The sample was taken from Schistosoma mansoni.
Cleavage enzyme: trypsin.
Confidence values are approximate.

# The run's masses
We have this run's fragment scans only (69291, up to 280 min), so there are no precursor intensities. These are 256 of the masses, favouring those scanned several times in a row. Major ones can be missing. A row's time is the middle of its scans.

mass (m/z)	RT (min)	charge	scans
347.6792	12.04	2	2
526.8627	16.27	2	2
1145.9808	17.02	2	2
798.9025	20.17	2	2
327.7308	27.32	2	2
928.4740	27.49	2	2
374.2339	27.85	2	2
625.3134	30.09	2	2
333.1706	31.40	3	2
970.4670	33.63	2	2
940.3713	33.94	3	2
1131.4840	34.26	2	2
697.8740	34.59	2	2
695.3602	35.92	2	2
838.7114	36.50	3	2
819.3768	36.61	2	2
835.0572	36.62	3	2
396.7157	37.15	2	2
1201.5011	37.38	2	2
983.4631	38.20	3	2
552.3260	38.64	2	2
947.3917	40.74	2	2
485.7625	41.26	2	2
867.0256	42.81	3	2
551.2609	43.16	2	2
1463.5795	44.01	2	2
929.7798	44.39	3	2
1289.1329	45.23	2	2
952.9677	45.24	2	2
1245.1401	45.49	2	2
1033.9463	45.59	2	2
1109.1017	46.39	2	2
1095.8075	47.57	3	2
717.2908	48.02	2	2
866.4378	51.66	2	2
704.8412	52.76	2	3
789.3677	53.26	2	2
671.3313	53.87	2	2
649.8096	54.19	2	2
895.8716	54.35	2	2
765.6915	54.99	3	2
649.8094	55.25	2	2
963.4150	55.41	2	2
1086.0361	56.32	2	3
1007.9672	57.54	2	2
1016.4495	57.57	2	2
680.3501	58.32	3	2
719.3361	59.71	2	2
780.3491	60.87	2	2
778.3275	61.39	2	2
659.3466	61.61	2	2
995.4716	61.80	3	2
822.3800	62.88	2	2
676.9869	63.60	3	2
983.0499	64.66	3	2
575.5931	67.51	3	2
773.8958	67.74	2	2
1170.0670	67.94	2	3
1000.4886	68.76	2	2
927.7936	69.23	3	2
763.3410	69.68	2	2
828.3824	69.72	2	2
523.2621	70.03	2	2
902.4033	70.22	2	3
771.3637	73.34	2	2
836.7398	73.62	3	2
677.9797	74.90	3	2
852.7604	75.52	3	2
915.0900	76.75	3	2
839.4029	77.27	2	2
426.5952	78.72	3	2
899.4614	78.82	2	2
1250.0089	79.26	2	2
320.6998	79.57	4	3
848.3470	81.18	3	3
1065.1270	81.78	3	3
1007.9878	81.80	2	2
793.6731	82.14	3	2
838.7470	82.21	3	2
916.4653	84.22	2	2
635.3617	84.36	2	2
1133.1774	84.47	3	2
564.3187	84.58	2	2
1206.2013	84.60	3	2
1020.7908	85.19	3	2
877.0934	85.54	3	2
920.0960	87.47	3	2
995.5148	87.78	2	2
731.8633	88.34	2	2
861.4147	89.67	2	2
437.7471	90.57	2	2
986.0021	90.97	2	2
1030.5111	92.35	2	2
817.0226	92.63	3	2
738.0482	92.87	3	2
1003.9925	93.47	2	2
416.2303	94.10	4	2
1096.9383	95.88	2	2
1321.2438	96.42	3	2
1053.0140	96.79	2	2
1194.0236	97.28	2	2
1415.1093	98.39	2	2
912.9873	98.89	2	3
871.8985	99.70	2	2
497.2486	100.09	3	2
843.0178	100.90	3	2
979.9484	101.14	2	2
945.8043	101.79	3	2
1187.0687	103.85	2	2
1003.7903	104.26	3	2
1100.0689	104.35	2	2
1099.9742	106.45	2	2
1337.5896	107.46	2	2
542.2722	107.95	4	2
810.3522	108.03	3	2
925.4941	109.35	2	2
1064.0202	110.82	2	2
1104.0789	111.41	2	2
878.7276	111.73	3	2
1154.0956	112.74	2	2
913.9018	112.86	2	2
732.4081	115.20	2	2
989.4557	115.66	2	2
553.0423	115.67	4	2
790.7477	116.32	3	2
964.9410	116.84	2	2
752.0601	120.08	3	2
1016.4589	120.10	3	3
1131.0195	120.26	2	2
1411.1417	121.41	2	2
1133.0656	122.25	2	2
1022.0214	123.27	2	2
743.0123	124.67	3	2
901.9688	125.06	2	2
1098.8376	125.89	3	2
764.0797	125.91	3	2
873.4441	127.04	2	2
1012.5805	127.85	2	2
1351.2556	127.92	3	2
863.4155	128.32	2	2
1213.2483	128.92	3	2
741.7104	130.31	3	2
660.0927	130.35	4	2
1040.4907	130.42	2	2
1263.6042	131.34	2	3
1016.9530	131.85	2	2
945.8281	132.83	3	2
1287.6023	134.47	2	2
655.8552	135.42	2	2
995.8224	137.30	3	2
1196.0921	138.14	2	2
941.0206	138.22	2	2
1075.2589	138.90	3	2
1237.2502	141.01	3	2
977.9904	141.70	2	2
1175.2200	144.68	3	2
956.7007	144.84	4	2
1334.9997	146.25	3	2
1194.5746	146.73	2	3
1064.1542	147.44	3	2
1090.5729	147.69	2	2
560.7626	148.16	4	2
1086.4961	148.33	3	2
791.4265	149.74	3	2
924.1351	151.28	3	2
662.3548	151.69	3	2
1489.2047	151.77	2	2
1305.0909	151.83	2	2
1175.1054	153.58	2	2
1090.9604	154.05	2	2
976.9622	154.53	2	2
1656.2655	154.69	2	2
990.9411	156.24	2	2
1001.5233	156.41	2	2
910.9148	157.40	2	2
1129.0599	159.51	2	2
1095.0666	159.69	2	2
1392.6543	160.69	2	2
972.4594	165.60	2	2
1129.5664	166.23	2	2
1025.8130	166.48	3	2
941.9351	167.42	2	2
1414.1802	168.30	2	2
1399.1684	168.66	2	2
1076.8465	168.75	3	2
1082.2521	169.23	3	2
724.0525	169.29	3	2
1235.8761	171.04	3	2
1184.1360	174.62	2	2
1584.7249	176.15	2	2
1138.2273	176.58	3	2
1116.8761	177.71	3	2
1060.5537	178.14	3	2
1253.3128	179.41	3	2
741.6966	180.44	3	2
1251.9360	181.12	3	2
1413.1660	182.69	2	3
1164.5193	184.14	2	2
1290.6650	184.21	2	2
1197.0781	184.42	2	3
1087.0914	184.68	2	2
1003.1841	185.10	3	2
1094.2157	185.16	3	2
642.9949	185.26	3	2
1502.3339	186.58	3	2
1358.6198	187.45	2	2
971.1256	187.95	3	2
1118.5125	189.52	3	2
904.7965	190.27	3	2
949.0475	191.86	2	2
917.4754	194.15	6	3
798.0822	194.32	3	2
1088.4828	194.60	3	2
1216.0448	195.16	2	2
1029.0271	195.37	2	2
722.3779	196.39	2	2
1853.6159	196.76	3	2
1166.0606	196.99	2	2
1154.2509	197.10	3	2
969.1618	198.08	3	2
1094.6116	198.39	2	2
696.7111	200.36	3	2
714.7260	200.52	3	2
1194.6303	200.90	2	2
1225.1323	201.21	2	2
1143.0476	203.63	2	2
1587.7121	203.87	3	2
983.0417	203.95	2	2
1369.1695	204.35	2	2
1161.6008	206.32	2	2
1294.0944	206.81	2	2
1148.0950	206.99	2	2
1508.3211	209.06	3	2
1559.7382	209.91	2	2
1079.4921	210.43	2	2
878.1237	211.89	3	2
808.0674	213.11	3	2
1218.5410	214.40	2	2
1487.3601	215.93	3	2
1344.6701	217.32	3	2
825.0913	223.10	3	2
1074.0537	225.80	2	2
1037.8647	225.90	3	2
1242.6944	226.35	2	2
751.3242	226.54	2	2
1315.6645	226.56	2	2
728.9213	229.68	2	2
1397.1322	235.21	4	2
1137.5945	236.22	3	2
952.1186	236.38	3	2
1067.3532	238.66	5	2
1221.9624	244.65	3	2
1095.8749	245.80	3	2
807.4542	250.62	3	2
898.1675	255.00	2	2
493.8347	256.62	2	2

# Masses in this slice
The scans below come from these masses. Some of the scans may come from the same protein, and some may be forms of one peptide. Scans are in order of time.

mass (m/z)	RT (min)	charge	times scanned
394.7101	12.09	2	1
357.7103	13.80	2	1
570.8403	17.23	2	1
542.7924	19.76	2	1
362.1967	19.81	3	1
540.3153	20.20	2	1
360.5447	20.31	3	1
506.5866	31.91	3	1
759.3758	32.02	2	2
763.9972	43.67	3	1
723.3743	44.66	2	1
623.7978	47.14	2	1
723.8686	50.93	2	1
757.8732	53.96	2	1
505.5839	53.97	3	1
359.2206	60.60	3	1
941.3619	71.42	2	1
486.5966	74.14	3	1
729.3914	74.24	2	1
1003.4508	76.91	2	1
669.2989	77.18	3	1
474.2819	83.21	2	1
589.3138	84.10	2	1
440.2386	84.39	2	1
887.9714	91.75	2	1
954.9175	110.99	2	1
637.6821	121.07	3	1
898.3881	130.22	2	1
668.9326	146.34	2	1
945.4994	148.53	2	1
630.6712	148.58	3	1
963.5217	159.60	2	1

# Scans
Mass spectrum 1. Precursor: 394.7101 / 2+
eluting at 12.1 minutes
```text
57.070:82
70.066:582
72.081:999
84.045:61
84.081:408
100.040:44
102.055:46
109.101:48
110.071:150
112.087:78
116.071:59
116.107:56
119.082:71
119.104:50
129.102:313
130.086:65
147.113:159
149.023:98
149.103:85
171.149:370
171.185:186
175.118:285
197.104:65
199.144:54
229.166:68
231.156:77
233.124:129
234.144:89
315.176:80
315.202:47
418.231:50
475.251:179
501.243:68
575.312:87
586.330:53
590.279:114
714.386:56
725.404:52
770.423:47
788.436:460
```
Explained peaks: y1 (147.113), y2 (234.144), y4 (418.231), y5 (475.251), y6 (590.279), b2 (199.144), y1-H2O (129.102), y1-NH3 (130.086), a2 (171.149), P immonium (70.066), V immonium (72.081), K-NH3 immonium (84.081)
Putative peptide: VVDGPSSK (confident, 99%)
From: Glyceraldehyde-3-phosphate dehydrogenase (P20287)

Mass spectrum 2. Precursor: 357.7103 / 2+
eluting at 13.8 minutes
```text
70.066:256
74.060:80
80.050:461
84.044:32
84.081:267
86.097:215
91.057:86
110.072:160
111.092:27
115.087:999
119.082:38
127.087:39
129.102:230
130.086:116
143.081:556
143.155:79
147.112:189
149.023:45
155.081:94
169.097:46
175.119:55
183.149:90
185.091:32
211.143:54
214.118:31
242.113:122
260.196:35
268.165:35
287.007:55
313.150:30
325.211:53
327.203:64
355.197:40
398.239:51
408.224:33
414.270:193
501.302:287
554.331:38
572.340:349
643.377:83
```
Explained peaks: y1 (147.112), y2 (260.196), y4 (414.270), y5 (501.302), y6 (572.340), y7 (643.377), b2 (143.081), b3 (214.118), y1-H2O (129.102), y1-NH3 (130.086), y6-H2O (554.331), a2 (115.087), int GP-CO (127.087), int GP (155.081), int PL-CO (183.149), int PL (211.143), int SGP (242.113), int GPL (268.165), int ASGP (313.150), int SGPL (355.197), P immonium (70.066), K-NH3 immonium (84.081), L/I immonium (86.097)
Putative peptide: AAASGPLK (confident, 99%)
From: Glyceraldehyde-3-phosphate dehydrogenase (P20287)

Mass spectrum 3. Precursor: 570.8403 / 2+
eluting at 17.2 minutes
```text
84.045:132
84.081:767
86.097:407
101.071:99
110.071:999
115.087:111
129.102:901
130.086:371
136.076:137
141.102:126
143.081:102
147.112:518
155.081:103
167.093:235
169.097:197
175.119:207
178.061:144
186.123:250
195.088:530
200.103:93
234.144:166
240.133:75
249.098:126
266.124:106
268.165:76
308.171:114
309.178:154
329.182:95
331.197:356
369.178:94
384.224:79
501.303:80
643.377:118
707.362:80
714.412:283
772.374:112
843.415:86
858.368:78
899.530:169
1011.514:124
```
Compared with scan 2, the neutral mass is about 426.26 Da heavier. Shared peaks include that scan's b2, y1, y5 and y7.
Explained peaks: y1 (147.112), y5 (501.303), y7 (643.377), y8 (714.412), y9 (899.530), b2 (143.081), y1-H2O (129.102), y1-NH3 (130.086), a2 (115.087), int GPL (268.165), K-NH3 immonium (84.081), L/I immonium (86.097)
Putative peptide: AAVK[Carbamidomethyl]AAASGPLK (fairly confident, 90%)
From: Glyceraldehyde-3-phosphate dehydrogenase (P20287)

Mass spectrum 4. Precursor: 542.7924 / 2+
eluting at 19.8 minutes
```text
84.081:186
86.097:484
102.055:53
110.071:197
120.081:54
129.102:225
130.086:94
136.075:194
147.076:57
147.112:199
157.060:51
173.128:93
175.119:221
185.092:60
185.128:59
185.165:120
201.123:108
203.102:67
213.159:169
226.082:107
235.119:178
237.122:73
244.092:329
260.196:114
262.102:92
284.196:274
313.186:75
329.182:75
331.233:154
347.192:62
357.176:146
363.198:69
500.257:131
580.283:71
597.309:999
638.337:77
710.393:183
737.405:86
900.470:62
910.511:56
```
Explained peaks: y1 (175.119), y3 (363.198), y4 (500.257), y5 (597.309), y6 (710.393), y8 (910.511), b3 (262.102), y5-NH3 (580.283), b2-H2O (157.060), b3-H2O (244.092), b4-H2O (357.176), a2 (147.076), int SI-CO (173.128), int SI (201.123), int PH (235.119), L/I immonium (86.097), H immonium (110.071)
Putative peptide: SSSIIPHSTR (confident, 99%)
From: PID domain-containing protein (G4LX29)

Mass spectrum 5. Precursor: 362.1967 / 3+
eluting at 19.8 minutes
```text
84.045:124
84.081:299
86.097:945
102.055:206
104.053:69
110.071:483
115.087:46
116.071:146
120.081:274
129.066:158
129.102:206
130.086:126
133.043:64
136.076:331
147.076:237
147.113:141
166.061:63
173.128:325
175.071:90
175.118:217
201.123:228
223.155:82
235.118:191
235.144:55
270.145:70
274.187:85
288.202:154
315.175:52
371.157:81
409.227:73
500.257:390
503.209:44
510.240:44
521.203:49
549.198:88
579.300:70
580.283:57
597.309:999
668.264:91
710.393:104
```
Same neutral mass as scan 4, in a different charge state and at about the same time. Shared peaks include scan 4's y1, y4, y5 and y6.
Explained peaks: y1 (175.118), y4 (500.257), y5 (597.309), y6 (710.393), b2 (175.071), y5-H2O (579.300), y5-NH3 (580.283), a2 (147.076), int SI-CO (173.128), int SI (201.123), int PH (235.118), L/I immonium (86.097), H immonium (110.071)
Putative peptide: SSSIIPHSTR (confident, 99%)
From: PID domain-containing protein (G4LX29)

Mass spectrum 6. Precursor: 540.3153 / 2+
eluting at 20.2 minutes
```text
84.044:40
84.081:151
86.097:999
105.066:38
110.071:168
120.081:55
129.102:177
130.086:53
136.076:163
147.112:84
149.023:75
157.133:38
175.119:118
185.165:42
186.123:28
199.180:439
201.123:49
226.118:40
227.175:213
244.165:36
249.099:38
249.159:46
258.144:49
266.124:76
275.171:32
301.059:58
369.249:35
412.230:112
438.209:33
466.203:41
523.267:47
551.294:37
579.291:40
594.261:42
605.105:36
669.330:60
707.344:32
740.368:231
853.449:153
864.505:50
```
Explained peaks: y1 (147.112), y2 (275.171), y3 (412.230), y5 (669.330), y6 (740.368), y7 (853.449), b2 (227.175), y1-H2O (129.102), y1-NH3 (130.086), y2-NH3 (258.144), a2 (199.180), int QH (266.124), int AEQH (466.203), E-H2O immonium (84.044), K-NH3 immonium (84.081), L/I immonium (86.097), H immonium (110.071)
Putative peptide: LLIAEQHQK (confident, 99%)
From: PHB domain-containing protein (A0A5K4F2M4)

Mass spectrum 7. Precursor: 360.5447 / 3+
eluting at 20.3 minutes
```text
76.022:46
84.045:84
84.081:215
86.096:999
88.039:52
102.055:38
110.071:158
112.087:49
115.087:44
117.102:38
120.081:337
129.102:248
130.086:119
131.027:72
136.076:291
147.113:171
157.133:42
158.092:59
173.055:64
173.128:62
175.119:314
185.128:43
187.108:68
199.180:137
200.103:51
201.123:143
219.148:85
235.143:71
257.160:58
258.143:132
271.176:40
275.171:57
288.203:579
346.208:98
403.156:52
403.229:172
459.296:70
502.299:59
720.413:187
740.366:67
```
Same neutral mass as scan 6, in a different charge state and at about the same time. Shared peaks include that scan's y1, y2 and y6.
Explained peaks: y1 (147.113), y2 (275.171), y6 (740.366), b7++ (403.229), y1-H2O (129.102), y1-NH3 (130.086), y2-H2O (257.160), y2-NH3 (258.143), a2 (199.180), E-H2O immonium (84.045), K-NH3 immonium (84.081), L/I immonium (86.096), E immonium (102.055), H immonium (110.071)
Putative peptide: LLIAEQHQK (fairly confident, 90%)
From: PHB domain-containing protein (A0A5K4F2M4)

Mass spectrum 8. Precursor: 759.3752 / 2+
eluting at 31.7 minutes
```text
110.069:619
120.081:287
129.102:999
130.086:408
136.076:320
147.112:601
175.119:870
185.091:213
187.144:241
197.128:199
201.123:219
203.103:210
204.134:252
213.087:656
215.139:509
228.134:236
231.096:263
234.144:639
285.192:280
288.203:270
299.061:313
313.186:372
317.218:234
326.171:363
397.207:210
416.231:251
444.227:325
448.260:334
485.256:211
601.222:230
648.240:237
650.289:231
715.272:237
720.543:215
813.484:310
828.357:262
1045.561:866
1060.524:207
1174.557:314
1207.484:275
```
Explained peaks: y1 (147.112), y2 (234.144), y10 (1060.524), y11 (1174.557), b2 (231.096), y1-H2O (129.102), y1-NH3 (130.086), b2-H2O (213.087), b3-H2O (326.171), a2 (203.103), H immonium (110.069)
Putative peptide: ETINSSSSHDIISK (fairly confident, 90%)
From: SHSP domain-containing protein (A0A3Q0KMU8)

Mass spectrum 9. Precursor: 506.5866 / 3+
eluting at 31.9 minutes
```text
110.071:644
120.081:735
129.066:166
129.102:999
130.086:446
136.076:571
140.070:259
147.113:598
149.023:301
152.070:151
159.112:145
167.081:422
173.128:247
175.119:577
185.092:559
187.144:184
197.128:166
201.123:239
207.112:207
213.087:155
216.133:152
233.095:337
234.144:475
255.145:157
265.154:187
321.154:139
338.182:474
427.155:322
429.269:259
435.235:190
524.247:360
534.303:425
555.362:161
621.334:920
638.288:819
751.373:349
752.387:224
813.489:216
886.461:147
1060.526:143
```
The same neutral mass as scan 8, at another charge and at about the same time. The peaks in common include scan 8's y1, y2 and y10.
Explained peaks: y1 (147.113), y2 (234.144), y8 (886.461), y10 (1060.526), y1-H2O (129.102), y1-NH3 (130.086), y2-H2O (216.133), b2-H2O (213.087), H immonium (110.071)
Putative peptide: ETINSSSSHDIISK (fairly confident, 90%)
From: SHSP domain-containing protein (A0A3Q0KMU8)

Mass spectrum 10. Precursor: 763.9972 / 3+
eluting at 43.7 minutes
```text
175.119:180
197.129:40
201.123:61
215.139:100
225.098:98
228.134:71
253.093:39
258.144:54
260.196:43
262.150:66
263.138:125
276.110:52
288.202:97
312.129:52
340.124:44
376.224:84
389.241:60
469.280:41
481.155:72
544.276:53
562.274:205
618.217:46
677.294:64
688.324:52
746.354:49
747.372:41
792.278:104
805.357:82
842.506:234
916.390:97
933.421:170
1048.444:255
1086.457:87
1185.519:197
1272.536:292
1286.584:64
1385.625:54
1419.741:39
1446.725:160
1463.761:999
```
Explained peaks: y1 (175.119), y2 (262.150), y4 (562.274), y5 (677.294), y6 (805.357), y7 (933.421), y8 (1048.444), y10 (1272.536), y11 (1385.625), b3 (312.129), b7 (792.278), y7-NH3 (916.390), int HSD (340.124), int SDYD (481.155)
Putative peptide: SSHSDYDIISHDQQDYHSR (confident, 99%)
From: SHSP domain-containing protein (A0A3Q0KMU8)

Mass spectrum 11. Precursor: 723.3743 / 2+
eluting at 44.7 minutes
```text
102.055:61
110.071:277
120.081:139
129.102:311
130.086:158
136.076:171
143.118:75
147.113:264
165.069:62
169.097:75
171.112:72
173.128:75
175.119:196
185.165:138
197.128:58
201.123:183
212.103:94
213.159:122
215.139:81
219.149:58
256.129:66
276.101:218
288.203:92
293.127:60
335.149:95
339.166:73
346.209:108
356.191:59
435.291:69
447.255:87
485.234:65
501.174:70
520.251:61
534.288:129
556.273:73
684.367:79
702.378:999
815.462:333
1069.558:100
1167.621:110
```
Explained peaks: y1 (147.113), y4 (346.209), y5 (447.255), y6 (534.288), y8 (702.378), y9 (815.462), b3 (276.101), y1-H2O (129.102), y1-NH3 (130.086), y2-NH3 (201.123), y8-H2O (684.367), b3-CH4SO (212.103), b5-NH3 (501.174), int PA (169.097), int PAS (256.129), int QNI (356.191), int PASTGA (485.234)
Putative peptide: GAM[Oxidation]QNIIPASTGAAK (confident, 99%)
From: Glyceraldehyde-3-phosphate dehydrogenase (P20287)

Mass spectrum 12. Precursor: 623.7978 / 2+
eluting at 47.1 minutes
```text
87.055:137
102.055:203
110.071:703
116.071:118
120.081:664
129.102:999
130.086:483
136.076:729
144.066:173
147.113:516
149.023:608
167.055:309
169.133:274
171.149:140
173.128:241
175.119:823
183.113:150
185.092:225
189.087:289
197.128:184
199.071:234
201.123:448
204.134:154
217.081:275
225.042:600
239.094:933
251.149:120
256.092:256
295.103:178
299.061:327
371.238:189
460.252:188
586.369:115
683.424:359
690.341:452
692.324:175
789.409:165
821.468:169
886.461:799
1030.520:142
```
Explained peaks: y1 (175.119), y4 (460.252), y6 (690.341), y7 (789.409), y8 (886.461), y10 (1030.520), b2 (217.081), b2-H2O (199.071), b3-H2O (256.092), a2 (189.087), E immonium (102.055)
Putative peptide: DTGSPVTEAVDR (confident, 99%)
From: PID domain-containing protein (G4LX29)

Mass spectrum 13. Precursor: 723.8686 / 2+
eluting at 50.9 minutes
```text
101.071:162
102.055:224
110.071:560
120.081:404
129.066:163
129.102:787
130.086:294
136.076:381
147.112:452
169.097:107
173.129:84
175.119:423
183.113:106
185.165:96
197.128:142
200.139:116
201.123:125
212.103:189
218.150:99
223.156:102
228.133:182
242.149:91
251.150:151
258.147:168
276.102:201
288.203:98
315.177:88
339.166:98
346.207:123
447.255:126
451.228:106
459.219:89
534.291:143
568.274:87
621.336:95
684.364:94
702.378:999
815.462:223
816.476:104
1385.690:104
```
Relative to scan 11, the neutral mass is about 0.99 Da heavier. Shared peaks include scan 11's b3, y1, y4, y5, y6, y8 and y9.
Explained peaks: y1 (147.112), y2 (218.150), y4 (346.207), y5 (447.255), y6 (534.291), y8 (702.378), y9 (815.462), b2 (129.066), b3 (276.102), y1-H2O (129.102), y1-NH3 (130.086), y2-H2O (200.139), y2-NH3 (201.123), y8-H2O (684.364), b3-CH4SO (212.103), b6-CH4SO (568.274), a2 (101.071)
Putative peptide: GAM[Oxidation]QN[Deamidated]IIPASTGAAK (leaning, 75%); alternatively GAM[Oxidation]Q[Deamidated]NIIPASTGAAK (doubtful, 20%); alternatively GAM[Oxidation]QNIIPASTGAAK picked at isotope +1 (doubtful, 5%)
From: Glyceraldehyde-3-phosphate dehydrogenase (P20287)

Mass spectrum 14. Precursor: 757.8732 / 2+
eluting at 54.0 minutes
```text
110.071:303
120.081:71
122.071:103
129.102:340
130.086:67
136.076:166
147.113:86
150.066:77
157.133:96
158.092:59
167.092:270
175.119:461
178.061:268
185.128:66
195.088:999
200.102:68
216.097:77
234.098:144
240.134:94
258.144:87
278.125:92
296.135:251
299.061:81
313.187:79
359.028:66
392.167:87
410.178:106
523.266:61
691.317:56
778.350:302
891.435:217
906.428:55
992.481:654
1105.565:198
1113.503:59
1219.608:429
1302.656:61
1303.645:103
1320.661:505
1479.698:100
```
Explained peaks: y1 (175.119), y5 (691.317), y6 (778.350), y7 (891.435), y8 (992.481), y9 (1105.565), y10 (1219.608), y11 (1320.661), b2 (195.088), b3 (296.135), b4 (410.178), b5 (523.266), y1-NH3 (158.092), y11-H2O (1302.656), b3-H2O (278.125), b4-H2O (392.167), a2 (167.092), int TN (216.097), H immonium (110.071)
Putative peptide: GHTNITISC[Carbamidomethyl]LQDR (confident, 99%)
From: PID domain-containing protein (G4LX29)

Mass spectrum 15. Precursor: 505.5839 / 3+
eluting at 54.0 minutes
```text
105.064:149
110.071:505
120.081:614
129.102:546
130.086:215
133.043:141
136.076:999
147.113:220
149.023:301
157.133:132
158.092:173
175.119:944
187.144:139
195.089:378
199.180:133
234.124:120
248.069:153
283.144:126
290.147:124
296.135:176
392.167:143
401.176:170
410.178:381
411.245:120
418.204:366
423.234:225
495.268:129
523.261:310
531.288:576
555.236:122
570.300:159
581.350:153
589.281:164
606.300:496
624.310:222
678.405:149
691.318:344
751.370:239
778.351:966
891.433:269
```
Same neutral mass as scan 14, in a different charge state and at about the same time. Shared peaks include that scan's b2, b3, b4, b5, y1, y5, y6 and y7.
Explained peaks: y1 (175.119), y2 (290.147), y3 (418.204), y4 (531.288), y5 (691.318), y6 (778.351), y7 (891.433), b2 (195.089), b3 (296.135), b4 (410.178), b5 (523.261), b6 (624.310), y1-NH3 (158.092), y3-NH3 (401.176), b4-H2O (392.167), b6-H2O (606.300), a5 (495.268), int SC[Carbamidomethyl] (248.069), H immonium (110.071), C(cam) immonium (133.043)
Putative peptide: GHTNITISC[Carbamidomethyl]LQDR (confident, 99%)
From: PID domain-containing protein (G4LX29)

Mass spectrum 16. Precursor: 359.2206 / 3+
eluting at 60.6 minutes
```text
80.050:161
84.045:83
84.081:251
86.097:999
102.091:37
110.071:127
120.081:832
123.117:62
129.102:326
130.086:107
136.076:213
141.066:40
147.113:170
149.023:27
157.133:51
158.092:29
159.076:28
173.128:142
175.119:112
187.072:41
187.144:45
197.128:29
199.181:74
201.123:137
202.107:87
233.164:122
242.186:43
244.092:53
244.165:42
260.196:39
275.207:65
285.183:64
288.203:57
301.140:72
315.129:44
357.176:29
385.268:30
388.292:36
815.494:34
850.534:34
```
Explained peaks: y1 (147.113), y2 (275.207), y3 (388.292), y7 (815.494), y1-H2O (129.102), y1-NH3 (130.086), a2 (233.164), int AD-CO (159.076), int AD (187.072), int IK (242.186), int DQ (244.092), int ADQ (315.129), int DQI (357.176), Q-NH3 immonium (84.045), K-NH3 immonium (84.081), L/I immonium (86.097), F immonium (120.081)
Putative peptide: FLADQIIKK (confident, 98%)
From: PID domain-containing protein (G4LX29)

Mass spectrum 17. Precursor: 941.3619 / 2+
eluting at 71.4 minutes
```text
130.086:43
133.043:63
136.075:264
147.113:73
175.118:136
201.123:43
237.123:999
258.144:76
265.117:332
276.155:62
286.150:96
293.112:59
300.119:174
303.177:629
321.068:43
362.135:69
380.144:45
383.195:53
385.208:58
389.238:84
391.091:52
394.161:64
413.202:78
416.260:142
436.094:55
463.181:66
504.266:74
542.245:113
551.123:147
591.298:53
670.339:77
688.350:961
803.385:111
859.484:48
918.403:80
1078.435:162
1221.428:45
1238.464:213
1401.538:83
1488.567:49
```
Explained peaks: y1 (147.113), y2 (276.155), y3 (389.238), y4 (504.266), y5 (591.298), y6 (688.350), y7 (803.385), y8 (918.403), y9 (1078.435), y10 (1238.464), y11 (1401.538), y12 (1488.567), b2 (265.117), b3 (394.161), y1-NH3 (130.086), y2-H2O (258.144), y6-H2O (670.339), y10-NH3 (1221.428), b4-H2O (463.181), a2 (237.123), int YE (293.112), int DPS (300.119), int C[Carbamidomethyl]C[Carbamidomethyl] (321.068), int YES-H2O (362.135), int YES (380.144), int C[Carbamidomethyl]DD (391.091), int PSDL (413.202), int C[Carbamidomethyl]C[Carbamidomethyl]D (436.094), int PSDLE (542.245), int C[Carbamidomethyl]C[Carbamidomethyl]DD (551.123), C(cam) immonium (133.043), Y immonium (136.075)
Putative peptide: TYESYC[Carbamidomethyl]C[Carbamidomethyl]DDPSDLEK (confident, 99%)
From: PID domain-containing protein (G4LX29)

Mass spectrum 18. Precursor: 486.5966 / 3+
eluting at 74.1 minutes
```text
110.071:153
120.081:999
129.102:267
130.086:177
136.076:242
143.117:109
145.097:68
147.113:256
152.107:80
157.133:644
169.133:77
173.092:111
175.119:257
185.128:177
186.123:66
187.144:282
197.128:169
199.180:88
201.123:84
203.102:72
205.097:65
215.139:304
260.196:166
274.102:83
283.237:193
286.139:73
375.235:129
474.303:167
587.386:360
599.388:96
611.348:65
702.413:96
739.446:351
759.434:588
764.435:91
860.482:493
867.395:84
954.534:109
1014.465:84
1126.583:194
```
Explained peaks: y1 (147.113), y2 (260.196), y6 (739.446), y8 (954.534), y10 (1126.583), b2 (185.128), y1-H2O (129.102), y1-NH3 (130.086), a2 (157.133), F immonium (120.081)
Putative peptide: ALFGDNTPRPELK (confident, 99%)
From: NAD-dependent protein deacetylase (Sirt2, T1VXA1)

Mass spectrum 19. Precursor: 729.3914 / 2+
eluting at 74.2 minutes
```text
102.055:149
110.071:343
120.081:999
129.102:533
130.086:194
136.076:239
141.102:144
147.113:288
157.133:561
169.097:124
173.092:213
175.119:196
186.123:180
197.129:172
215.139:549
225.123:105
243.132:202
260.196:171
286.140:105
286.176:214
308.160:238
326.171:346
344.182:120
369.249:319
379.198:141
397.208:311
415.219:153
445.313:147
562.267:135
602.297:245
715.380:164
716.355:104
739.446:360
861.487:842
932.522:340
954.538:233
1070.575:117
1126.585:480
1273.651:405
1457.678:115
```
The same neutral mass as scan 18, at another charge and at about the same time. Shared peaks include scan 18's y1, y2, y6, y8 and y10.
Explained peaks: y1 (147.113), y2 (260.196), y6 (739.446), y8 (954.538), y10 (1126.585), y11 (1273.651), y1-H2O (129.102), y1-NH3 (130.086), a2 (157.133), E immonium (102.055), F immonium (120.081)
Putative peptide: ALFGDNTPRPELK (confident, 99%)
From: NAD-dependent protein deacetylase (Sirt2, T1VXA1)

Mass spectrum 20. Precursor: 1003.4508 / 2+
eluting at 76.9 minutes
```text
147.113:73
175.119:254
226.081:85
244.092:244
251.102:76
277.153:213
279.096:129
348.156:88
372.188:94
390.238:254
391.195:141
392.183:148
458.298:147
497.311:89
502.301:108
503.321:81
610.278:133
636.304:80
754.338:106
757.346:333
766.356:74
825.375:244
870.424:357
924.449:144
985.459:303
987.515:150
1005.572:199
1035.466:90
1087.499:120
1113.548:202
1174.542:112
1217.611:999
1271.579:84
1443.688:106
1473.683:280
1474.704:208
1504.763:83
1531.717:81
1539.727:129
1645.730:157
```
Explained peaks: y1 (175.119), y4 (610.278), y5 (757.346), y6 (870.424), y7 (985.459), y8 (1113.548), y13 (1645.730), b3-H2O (244.092), int NEK (372.188)
Putative peptide: SSSVDSSNEKDIFFQC[Carbamidomethyl]R (confident, 99%)
From: PID domain-containing protein (G4LX29)

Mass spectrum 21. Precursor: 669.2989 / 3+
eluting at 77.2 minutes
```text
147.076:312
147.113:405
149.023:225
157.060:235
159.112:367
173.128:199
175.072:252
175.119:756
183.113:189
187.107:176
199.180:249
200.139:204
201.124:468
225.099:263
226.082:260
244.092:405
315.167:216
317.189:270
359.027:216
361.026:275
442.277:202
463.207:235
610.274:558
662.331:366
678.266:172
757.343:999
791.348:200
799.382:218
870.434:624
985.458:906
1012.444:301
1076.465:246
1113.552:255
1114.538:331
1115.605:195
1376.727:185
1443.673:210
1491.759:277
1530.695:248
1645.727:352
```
The same neutral mass as scan 20, at another charge and at about the same time. Shared peaks include scan 20's y1, y4, y5, y6, y7, y8 and y13.
Explained peaks: y1 (175.119), y3 (463.207), y4 (610.274), y5 (757.343), y6 (870.434), y7 (985.458), y8 (1113.552), y11 (1443.673), y12 (1530.695), y13 (1645.727), b2 (175.072), b2-H2O (157.060), b3-H2O (244.092), a2 (147.076), int SV-CO (159.112), int SV (187.107)
Putative peptide: SSSVDSSNEKDIFFQC[Carbamidomethyl]R (confident, 99%)
From: PID domain-containing protein (G4LX29)

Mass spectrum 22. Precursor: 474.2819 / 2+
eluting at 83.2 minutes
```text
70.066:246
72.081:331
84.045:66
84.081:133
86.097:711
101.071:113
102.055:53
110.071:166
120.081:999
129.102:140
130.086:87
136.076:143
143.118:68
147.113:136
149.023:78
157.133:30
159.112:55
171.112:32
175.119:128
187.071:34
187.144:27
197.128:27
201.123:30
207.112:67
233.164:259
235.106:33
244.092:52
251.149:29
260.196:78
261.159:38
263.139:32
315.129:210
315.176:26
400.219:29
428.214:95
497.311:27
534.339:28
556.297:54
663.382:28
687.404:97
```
Relative to scan 16, this peptide measures about 128.09 Da lighter. The peaks in common include scan 16's y1. Moved by the same mass: scan 16's y3 to 260.196 (y2 here), y7 to 687.404 (y6 here).
Explained peaks: y1 (147.113), y2 (260.196), y6 (687.404), b2 (261.159), y1-H2O (129.102), y1-NH3 (130.086), a2 (233.164), int AD (187.071), int DQ (244.092), int ADQ (315.129), int LADQ (428.214), Q-NH3 immonium (84.045), K-NH3 immonium (84.081), L/I immonium (86.097), Q immonium (101.071), F immonium (120.081)
Putative peptide: FLADQIIK (fairly confident, 90%)
From: PID domain-containing protein (G4LX29)

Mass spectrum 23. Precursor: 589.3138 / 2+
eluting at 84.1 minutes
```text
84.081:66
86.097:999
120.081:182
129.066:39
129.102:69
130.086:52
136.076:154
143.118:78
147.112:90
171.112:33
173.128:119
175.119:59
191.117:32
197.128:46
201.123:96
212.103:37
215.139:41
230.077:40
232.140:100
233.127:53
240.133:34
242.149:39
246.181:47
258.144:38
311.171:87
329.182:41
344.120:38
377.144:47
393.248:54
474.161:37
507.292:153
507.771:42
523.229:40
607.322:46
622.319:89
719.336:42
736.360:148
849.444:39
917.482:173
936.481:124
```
Explained peaks: y1 (147.112), y2 (246.181), y3 (393.248), y4 (507.292), y5 (622.319), y6 (736.360), y7 (849.444), y8 (936.481), b2 (129.066), b3 (242.149), b4 (329.182), y1-H2O (129.102), y1-NH3 (130.086), y6-NH3 (719.336), b4-H2O (311.171), int GI-CO (143.118), int GI (171.112), int IS-CO (173.128), int IS (201.123), int NN[Deamidated] (230.077), int GIS-H2O (240.133), int GIS (258.144), int NN[Deamidated]N (344.120), int N[Deamidated]NF (377.144), K-NH3 immonium (84.081), L/I immonium (86.097), F immonium (120.081)
Putative peptide: AGISLNN[Deamidated]NFVK (fairly confident, 90%); alternatively AGISLNNN[Deamidated]FVK (doubtful, 5%)
The fragments leave the site open.
From: Glyceraldehyde-3-phosphate dehydrogenase (P20287)

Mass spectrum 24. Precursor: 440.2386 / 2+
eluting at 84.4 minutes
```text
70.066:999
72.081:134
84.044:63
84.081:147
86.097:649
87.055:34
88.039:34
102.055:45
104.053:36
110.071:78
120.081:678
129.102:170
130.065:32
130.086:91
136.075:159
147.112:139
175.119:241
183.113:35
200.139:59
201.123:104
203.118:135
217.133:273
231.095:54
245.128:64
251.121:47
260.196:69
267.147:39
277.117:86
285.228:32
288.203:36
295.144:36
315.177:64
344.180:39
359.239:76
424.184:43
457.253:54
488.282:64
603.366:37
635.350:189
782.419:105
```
Explained peaks: y1 (175.119), y3 (359.239), y4 (488.282), y5 (635.350), y6 (782.419), b2 (245.128), a2 (217.133), int FF-CO (267.147), int FE (277.117), int FF (295.144), int FFE (424.184), P immonium (70.066), E-H2O immonium (84.044), L/I immonium (86.097), E immonium (102.055), F immonium (120.081)
Putative peptide: PFFEIAR (fairly confident, 95%)
From: NAD-dependent protein deacetylase (Sirt2, T1VXA1)

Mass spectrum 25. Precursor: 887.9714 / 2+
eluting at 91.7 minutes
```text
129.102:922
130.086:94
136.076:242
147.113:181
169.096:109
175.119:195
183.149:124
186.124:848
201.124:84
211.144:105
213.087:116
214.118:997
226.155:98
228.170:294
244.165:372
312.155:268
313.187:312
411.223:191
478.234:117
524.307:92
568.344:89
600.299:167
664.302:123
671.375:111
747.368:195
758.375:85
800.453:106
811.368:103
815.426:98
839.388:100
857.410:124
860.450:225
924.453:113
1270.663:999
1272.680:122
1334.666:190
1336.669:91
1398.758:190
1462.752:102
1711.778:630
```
Explained peaks: y1 (147.113), y2 (244.165), y4 (478.234), y6 (664.302), y7 (811.368), y8 (924.453), y12 (1334.666), y13 (1462.752), b2 (214.118), b3 (313.187), y1-H2O (129.102), y1-NH3 (130.086), y2-H2O (226.155), y6-CH4SO (600.299), y7-CH4SO (747.368), y8-CH4SO (860.450), y12-CH4SO (1270.663), y13-CH4SO (1398.758), a2 (186.124), int PDV (312.155), int PDVV (411.223), int PDVVL (524.307), int PDVVLF (671.375)
Putative peptide: NVVKPDVVLFGESM[Oxidation]PK (confident, 99%)
From: NAD-dependent protein deacetylase (Sirt2, T1VXA1)

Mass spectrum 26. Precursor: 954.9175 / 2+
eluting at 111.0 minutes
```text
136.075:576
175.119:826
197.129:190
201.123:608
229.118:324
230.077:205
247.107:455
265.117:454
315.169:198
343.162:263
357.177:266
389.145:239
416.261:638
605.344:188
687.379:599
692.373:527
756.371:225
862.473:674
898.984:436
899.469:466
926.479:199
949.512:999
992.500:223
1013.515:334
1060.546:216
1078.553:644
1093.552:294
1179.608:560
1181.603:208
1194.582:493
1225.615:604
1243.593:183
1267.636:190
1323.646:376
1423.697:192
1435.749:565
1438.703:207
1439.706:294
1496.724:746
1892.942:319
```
Explained peaks: y1 (175.119), y6 (756.371), y8 (926.479), y9 (1013.515), y11 (1243.593), y5-CH4SO (605.344), y6-CH4SO (692.373), y8-CH4SO (862.473), y9-CH4SO (949.512), y10-CH4SO (1078.553), y11-CH4SO (1179.608), y13-CH4SO (1323.646), b3-H2O (389.145), a2 (265.117), Y immonium (136.075)
Putative peptide: EYNDGSTESGLSSFIM[Oxidation]R (fairly confident, 90%)
From: NAD-dependent protein deacetylase (Sirt2, T1VXA1)

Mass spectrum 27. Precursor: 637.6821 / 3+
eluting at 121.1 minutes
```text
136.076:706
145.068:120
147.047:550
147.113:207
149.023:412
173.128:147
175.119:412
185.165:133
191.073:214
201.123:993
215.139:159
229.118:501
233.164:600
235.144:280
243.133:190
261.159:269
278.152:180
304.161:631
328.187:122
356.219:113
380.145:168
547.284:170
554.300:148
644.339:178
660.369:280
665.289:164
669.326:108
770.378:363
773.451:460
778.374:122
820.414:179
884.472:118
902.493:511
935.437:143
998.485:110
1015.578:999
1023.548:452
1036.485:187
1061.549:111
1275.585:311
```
Explained peaks: y1 (147.113), y9 (1023.548), b2 (229.118), b3 (328.187), a2 (201.123), int PESVHD (665.289), Y immonium (136.076)
Putative peptide: VEVVNYLAPESVHDIVK (fairly confident, 90%)
From: PHB domain-containing protein (A0A5K4F2M4)

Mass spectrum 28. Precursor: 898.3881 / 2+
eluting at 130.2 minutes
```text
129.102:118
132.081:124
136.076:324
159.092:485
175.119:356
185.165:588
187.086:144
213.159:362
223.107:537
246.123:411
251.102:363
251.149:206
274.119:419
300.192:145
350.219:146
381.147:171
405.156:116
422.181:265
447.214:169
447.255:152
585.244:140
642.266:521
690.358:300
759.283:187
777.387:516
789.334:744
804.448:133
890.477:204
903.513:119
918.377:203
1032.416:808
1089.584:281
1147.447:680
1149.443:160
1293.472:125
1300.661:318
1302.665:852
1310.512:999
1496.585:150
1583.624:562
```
Explained peaks: y1 (175.119), y3 (422.181), y4 (585.244), y5 (642.266), y6 (789.334), y7 (918.377), y8 (1032.416), y9 (1147.447), y10 (1310.512), y11 (1496.585), y12 (1583.624), b2 (213.159), b3 (300.192), y3-NH3 (405.156), y10-NH3 (1293.472), a2 (185.165), int YS-CO (223.107), int SW-CO (246.123), int YS (251.102), int SW (274.119), Y immonium (136.076), W immonium (159.092)
Putative peptide: LVSWYDNEFGYSC[Carbamidomethyl]R (confident, 99%)
From: Glyceraldehyde-3-phosphate dehydrogenase (P20287)

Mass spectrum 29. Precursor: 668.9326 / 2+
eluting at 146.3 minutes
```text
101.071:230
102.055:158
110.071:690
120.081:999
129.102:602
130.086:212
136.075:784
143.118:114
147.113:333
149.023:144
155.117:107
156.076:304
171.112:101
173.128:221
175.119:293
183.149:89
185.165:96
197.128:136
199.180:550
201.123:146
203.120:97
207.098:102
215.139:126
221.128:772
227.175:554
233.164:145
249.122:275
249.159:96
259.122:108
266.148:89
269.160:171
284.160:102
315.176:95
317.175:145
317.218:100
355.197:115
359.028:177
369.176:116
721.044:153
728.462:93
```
Explained peaks: y1 (147.113), y3 (317.218), y8 (728.462), b2 (227.175), y1-H2O (129.102), y1-NH3 (130.086), a2 (199.180)
Putative peptide: ILVPSVAVGAIIGK (fairly confident, 90%)
From: Rna-binding protein related (A0A3Q0KS80)

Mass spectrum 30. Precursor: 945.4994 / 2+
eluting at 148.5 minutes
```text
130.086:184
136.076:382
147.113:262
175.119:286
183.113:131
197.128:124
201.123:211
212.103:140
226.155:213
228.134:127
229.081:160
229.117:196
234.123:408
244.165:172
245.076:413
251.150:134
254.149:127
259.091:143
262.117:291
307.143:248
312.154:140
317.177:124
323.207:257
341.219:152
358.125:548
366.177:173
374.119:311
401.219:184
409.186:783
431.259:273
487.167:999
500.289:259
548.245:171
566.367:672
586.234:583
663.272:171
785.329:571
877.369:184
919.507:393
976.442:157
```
Explained peaks: y1 (147.113), y2 (307.143), y8 (919.507), b2 (262.117), b3 (409.186), y1-NH3 (130.086), a2 (234.123), int PGV (254.149), int PGVF (401.219), int PGVFV (500.289)
Putative peptide: NFFVFTSKPGVFVIC[Carbamidomethyl]K (fairly confident, 90%)
From: PID domain-containing protein (G4LX29)

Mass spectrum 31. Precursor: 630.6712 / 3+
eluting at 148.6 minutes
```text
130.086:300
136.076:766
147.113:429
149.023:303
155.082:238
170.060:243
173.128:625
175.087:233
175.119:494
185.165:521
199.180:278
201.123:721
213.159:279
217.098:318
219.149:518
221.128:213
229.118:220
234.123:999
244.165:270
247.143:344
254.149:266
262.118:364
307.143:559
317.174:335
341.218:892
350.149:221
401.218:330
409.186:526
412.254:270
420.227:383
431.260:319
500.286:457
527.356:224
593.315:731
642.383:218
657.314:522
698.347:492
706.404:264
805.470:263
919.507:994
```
Same neutral mass as scan 30, at another charge and at about the same time. The peaks in common include that scan's b2, b3, y1, y2 and y8.
Explained peaks: y1 (147.113), y2 (307.143), y3 (420.227), y8 (919.507), b2 (262.118), b3 (409.186), y1-NH3 (130.086), a2 (234.123), int PGV (254.149), int PGVF (401.218), int PGVFV (500.286)
Putative peptide: NFFVFTSKPGVFVIC[Carbamidomethyl]K (fairly confident, 90%)
From: PID domain-containing protein (G4LX29)

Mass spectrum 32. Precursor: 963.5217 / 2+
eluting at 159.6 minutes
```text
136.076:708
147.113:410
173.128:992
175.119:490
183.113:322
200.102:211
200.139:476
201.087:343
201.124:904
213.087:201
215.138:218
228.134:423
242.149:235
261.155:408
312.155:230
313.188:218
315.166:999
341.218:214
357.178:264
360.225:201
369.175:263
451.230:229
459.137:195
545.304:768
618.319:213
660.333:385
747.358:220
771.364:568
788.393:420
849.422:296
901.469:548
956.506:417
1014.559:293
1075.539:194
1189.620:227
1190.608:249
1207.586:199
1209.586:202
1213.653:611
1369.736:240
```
Explained peaks: y1 (147.113), y2 (261.155), y3 (360.225), y5 (545.304), y6 (660.333), y7 (788.393), y8 (901.469), y9 (1014.559), y11 (1213.653), y13 (1369.736), b2 (201.124), b3 (315.166), y7-NH3 (771.364), b2-H2O (183.113), a2 (173.128), int AQ (200.102), int LN-CO (200.139), int LN (228.134), int QL (242.149), int AQL (313.188), int LNI (341.218), int NIE (357.178)
Putative peptide: SLNIEGVAQLIQDGQVNK (confident, 99%)
From: NAD-dependent protein deacetylase (Sirt2, T1VXA1)

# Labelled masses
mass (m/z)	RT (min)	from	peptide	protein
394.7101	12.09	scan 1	VVDGPSSK	Glyceraldehyde-3-phosphate dehydrogenase (P20287)
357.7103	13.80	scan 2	AAASGPLK	Glyceraldehyde-3-phosphate dehydrogenase (P20287)
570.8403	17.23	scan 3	AAVK[Carbamidomethyl]AAASGPLK	Glyceraldehyde-3-phosphate dehydrogenase (P20287)
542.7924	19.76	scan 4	SSSIIPHSTR	PID domain-containing protein (G4LX29)
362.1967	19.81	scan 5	SSSIIPHSTR	PID domain-containing protein (G4LX29)
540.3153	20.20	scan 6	LLIAEQHQK	PHB domain-containing protein (A0A5K4F2M4)
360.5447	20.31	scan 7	LLIAEQHQK	PHB domain-containing protein (A0A5K4F2M4)
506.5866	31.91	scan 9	ETINSSSSHDIISK	SHSP domain-containing protein (A0A3Q0KMU8)
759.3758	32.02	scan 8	ETINSSSSHDIISK	SHSP domain-containing protein (A0A3Q0KMU8)
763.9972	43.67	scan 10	SSHSDYDIISHDQQDYHSR	SHSP domain-containing protein (A0A3Q0KMU8)
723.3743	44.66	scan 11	GAM[Oxidation]QNIIPASTGAAK	Glyceraldehyde-3-phosphate dehydrogenase (P20287)
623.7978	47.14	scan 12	DTGSPVTEAVDR	PID domain-containing protein (G4LX29)
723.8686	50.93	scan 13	GAM[Oxidation]QN[Deamidated]IIPASTGAAK (modification uncertain)	Glyceraldehyde-3-phosphate dehydrogenase (P20287)
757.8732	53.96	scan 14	GHTNITISC[Carbamidomethyl]LQDR	PID domain-containing protein (G4LX29)
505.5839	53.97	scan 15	GHTNITISC[Carbamidomethyl]LQDR	PID domain-containing protein (G4LX29)
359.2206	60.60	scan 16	FLADQIIKK	PID domain-containing protein (G4LX29)
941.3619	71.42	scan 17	TYESYC[Carbamidomethyl]C[Carbamidomethyl]DDPSDLEK	PID domain-containing protein (G4LX29)
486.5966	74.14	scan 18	ALFGDNTPRPELK	Sirt2
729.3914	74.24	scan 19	ALFGDNTPRPELK	Sirt2
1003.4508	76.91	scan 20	SSSVDSSNEKDIFFQC[Carbamidomethyl]R	PID domain-containing protein (G4LX29)
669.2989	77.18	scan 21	SSSVDSSNEKDIFFQC[Carbamidomethyl]R	PID domain-containing protein (G4LX29)
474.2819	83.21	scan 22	FLADQIIK	PID domain-containing protein (G4LX29)
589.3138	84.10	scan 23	AGISLNN[Deamidated]NFVK (site uncertain)	Glyceraldehyde-3-phosphate dehydrogenase (P20287)
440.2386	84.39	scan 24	PFFEIAR	Sirt2
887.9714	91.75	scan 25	NVVKPDVVLFGESM[Oxidation]PK	Sirt2
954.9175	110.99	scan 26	EYNDGSTESGLSSFIM[Oxidation]R	Sirt2
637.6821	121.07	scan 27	VEVVNYLAPESVHDIVK	PHB domain-containing protein (A0A5K4F2M4)
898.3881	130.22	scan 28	LVSWYDNEFGYSC[Carbamidomethyl]R	Glyceraldehyde-3-phosphate dehydrogenase (P20287)
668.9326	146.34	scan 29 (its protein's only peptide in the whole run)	ILVPSVAVGAIIGK	Rna-binding protein related (A0A3Q0KS80) (rests on one peptide)
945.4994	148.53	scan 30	NFFVFTSKPGVFVIC[Carbamidomethyl]K	PID domain-containing protein (G4LX29)
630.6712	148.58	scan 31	NFFVFTSKPGVFVIC[Carbamidomethyl]K	PID domain-containing protein (G4LX29)
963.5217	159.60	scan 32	SLNIEGVAQLIQDGQVNK	Sirt2

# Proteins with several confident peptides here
- Scans 1, 2, 3, 11, 13, 23 and 28: 6 peptides of Glyceraldehyde-3-phosphate dehydrogenase (P20287). These scans cover residues 188-195, 202-216, 261-272 and 300-324 of its 338 residues.
- Scans 4, 5, 12, 14, 15, 16, 17, 20, 21, 22, 30 and 31: 8 peptides of PID domain-containing protein (G4LX29). These scans cover residues 7-23, 41-49, 54-66, 72-81, 91-106, 115-129 and 188-199 of its 369 residues.
- Scans 6, 7 and 27: 2 peptides of PHB domain-containing protein (A0A5K4F2M4). These scans cover residues 92-108 and 196-204 of its 335 residues.
- Scans 8, 9 and 10: 2 peptides of SHSP domain-containing protein (A0A3Q0KMU8). These scans cover residues 131-144 and 316-334 of its 422 residues.
- Scans 18, 19, 24, 25, 26 and 32: 5 peptides of NAD-dependent protein deacetylase (Sirt2, T1VXA1). These scans cover residues 11-41, 93-99, 187-202 and 249-265 of its 337 residues.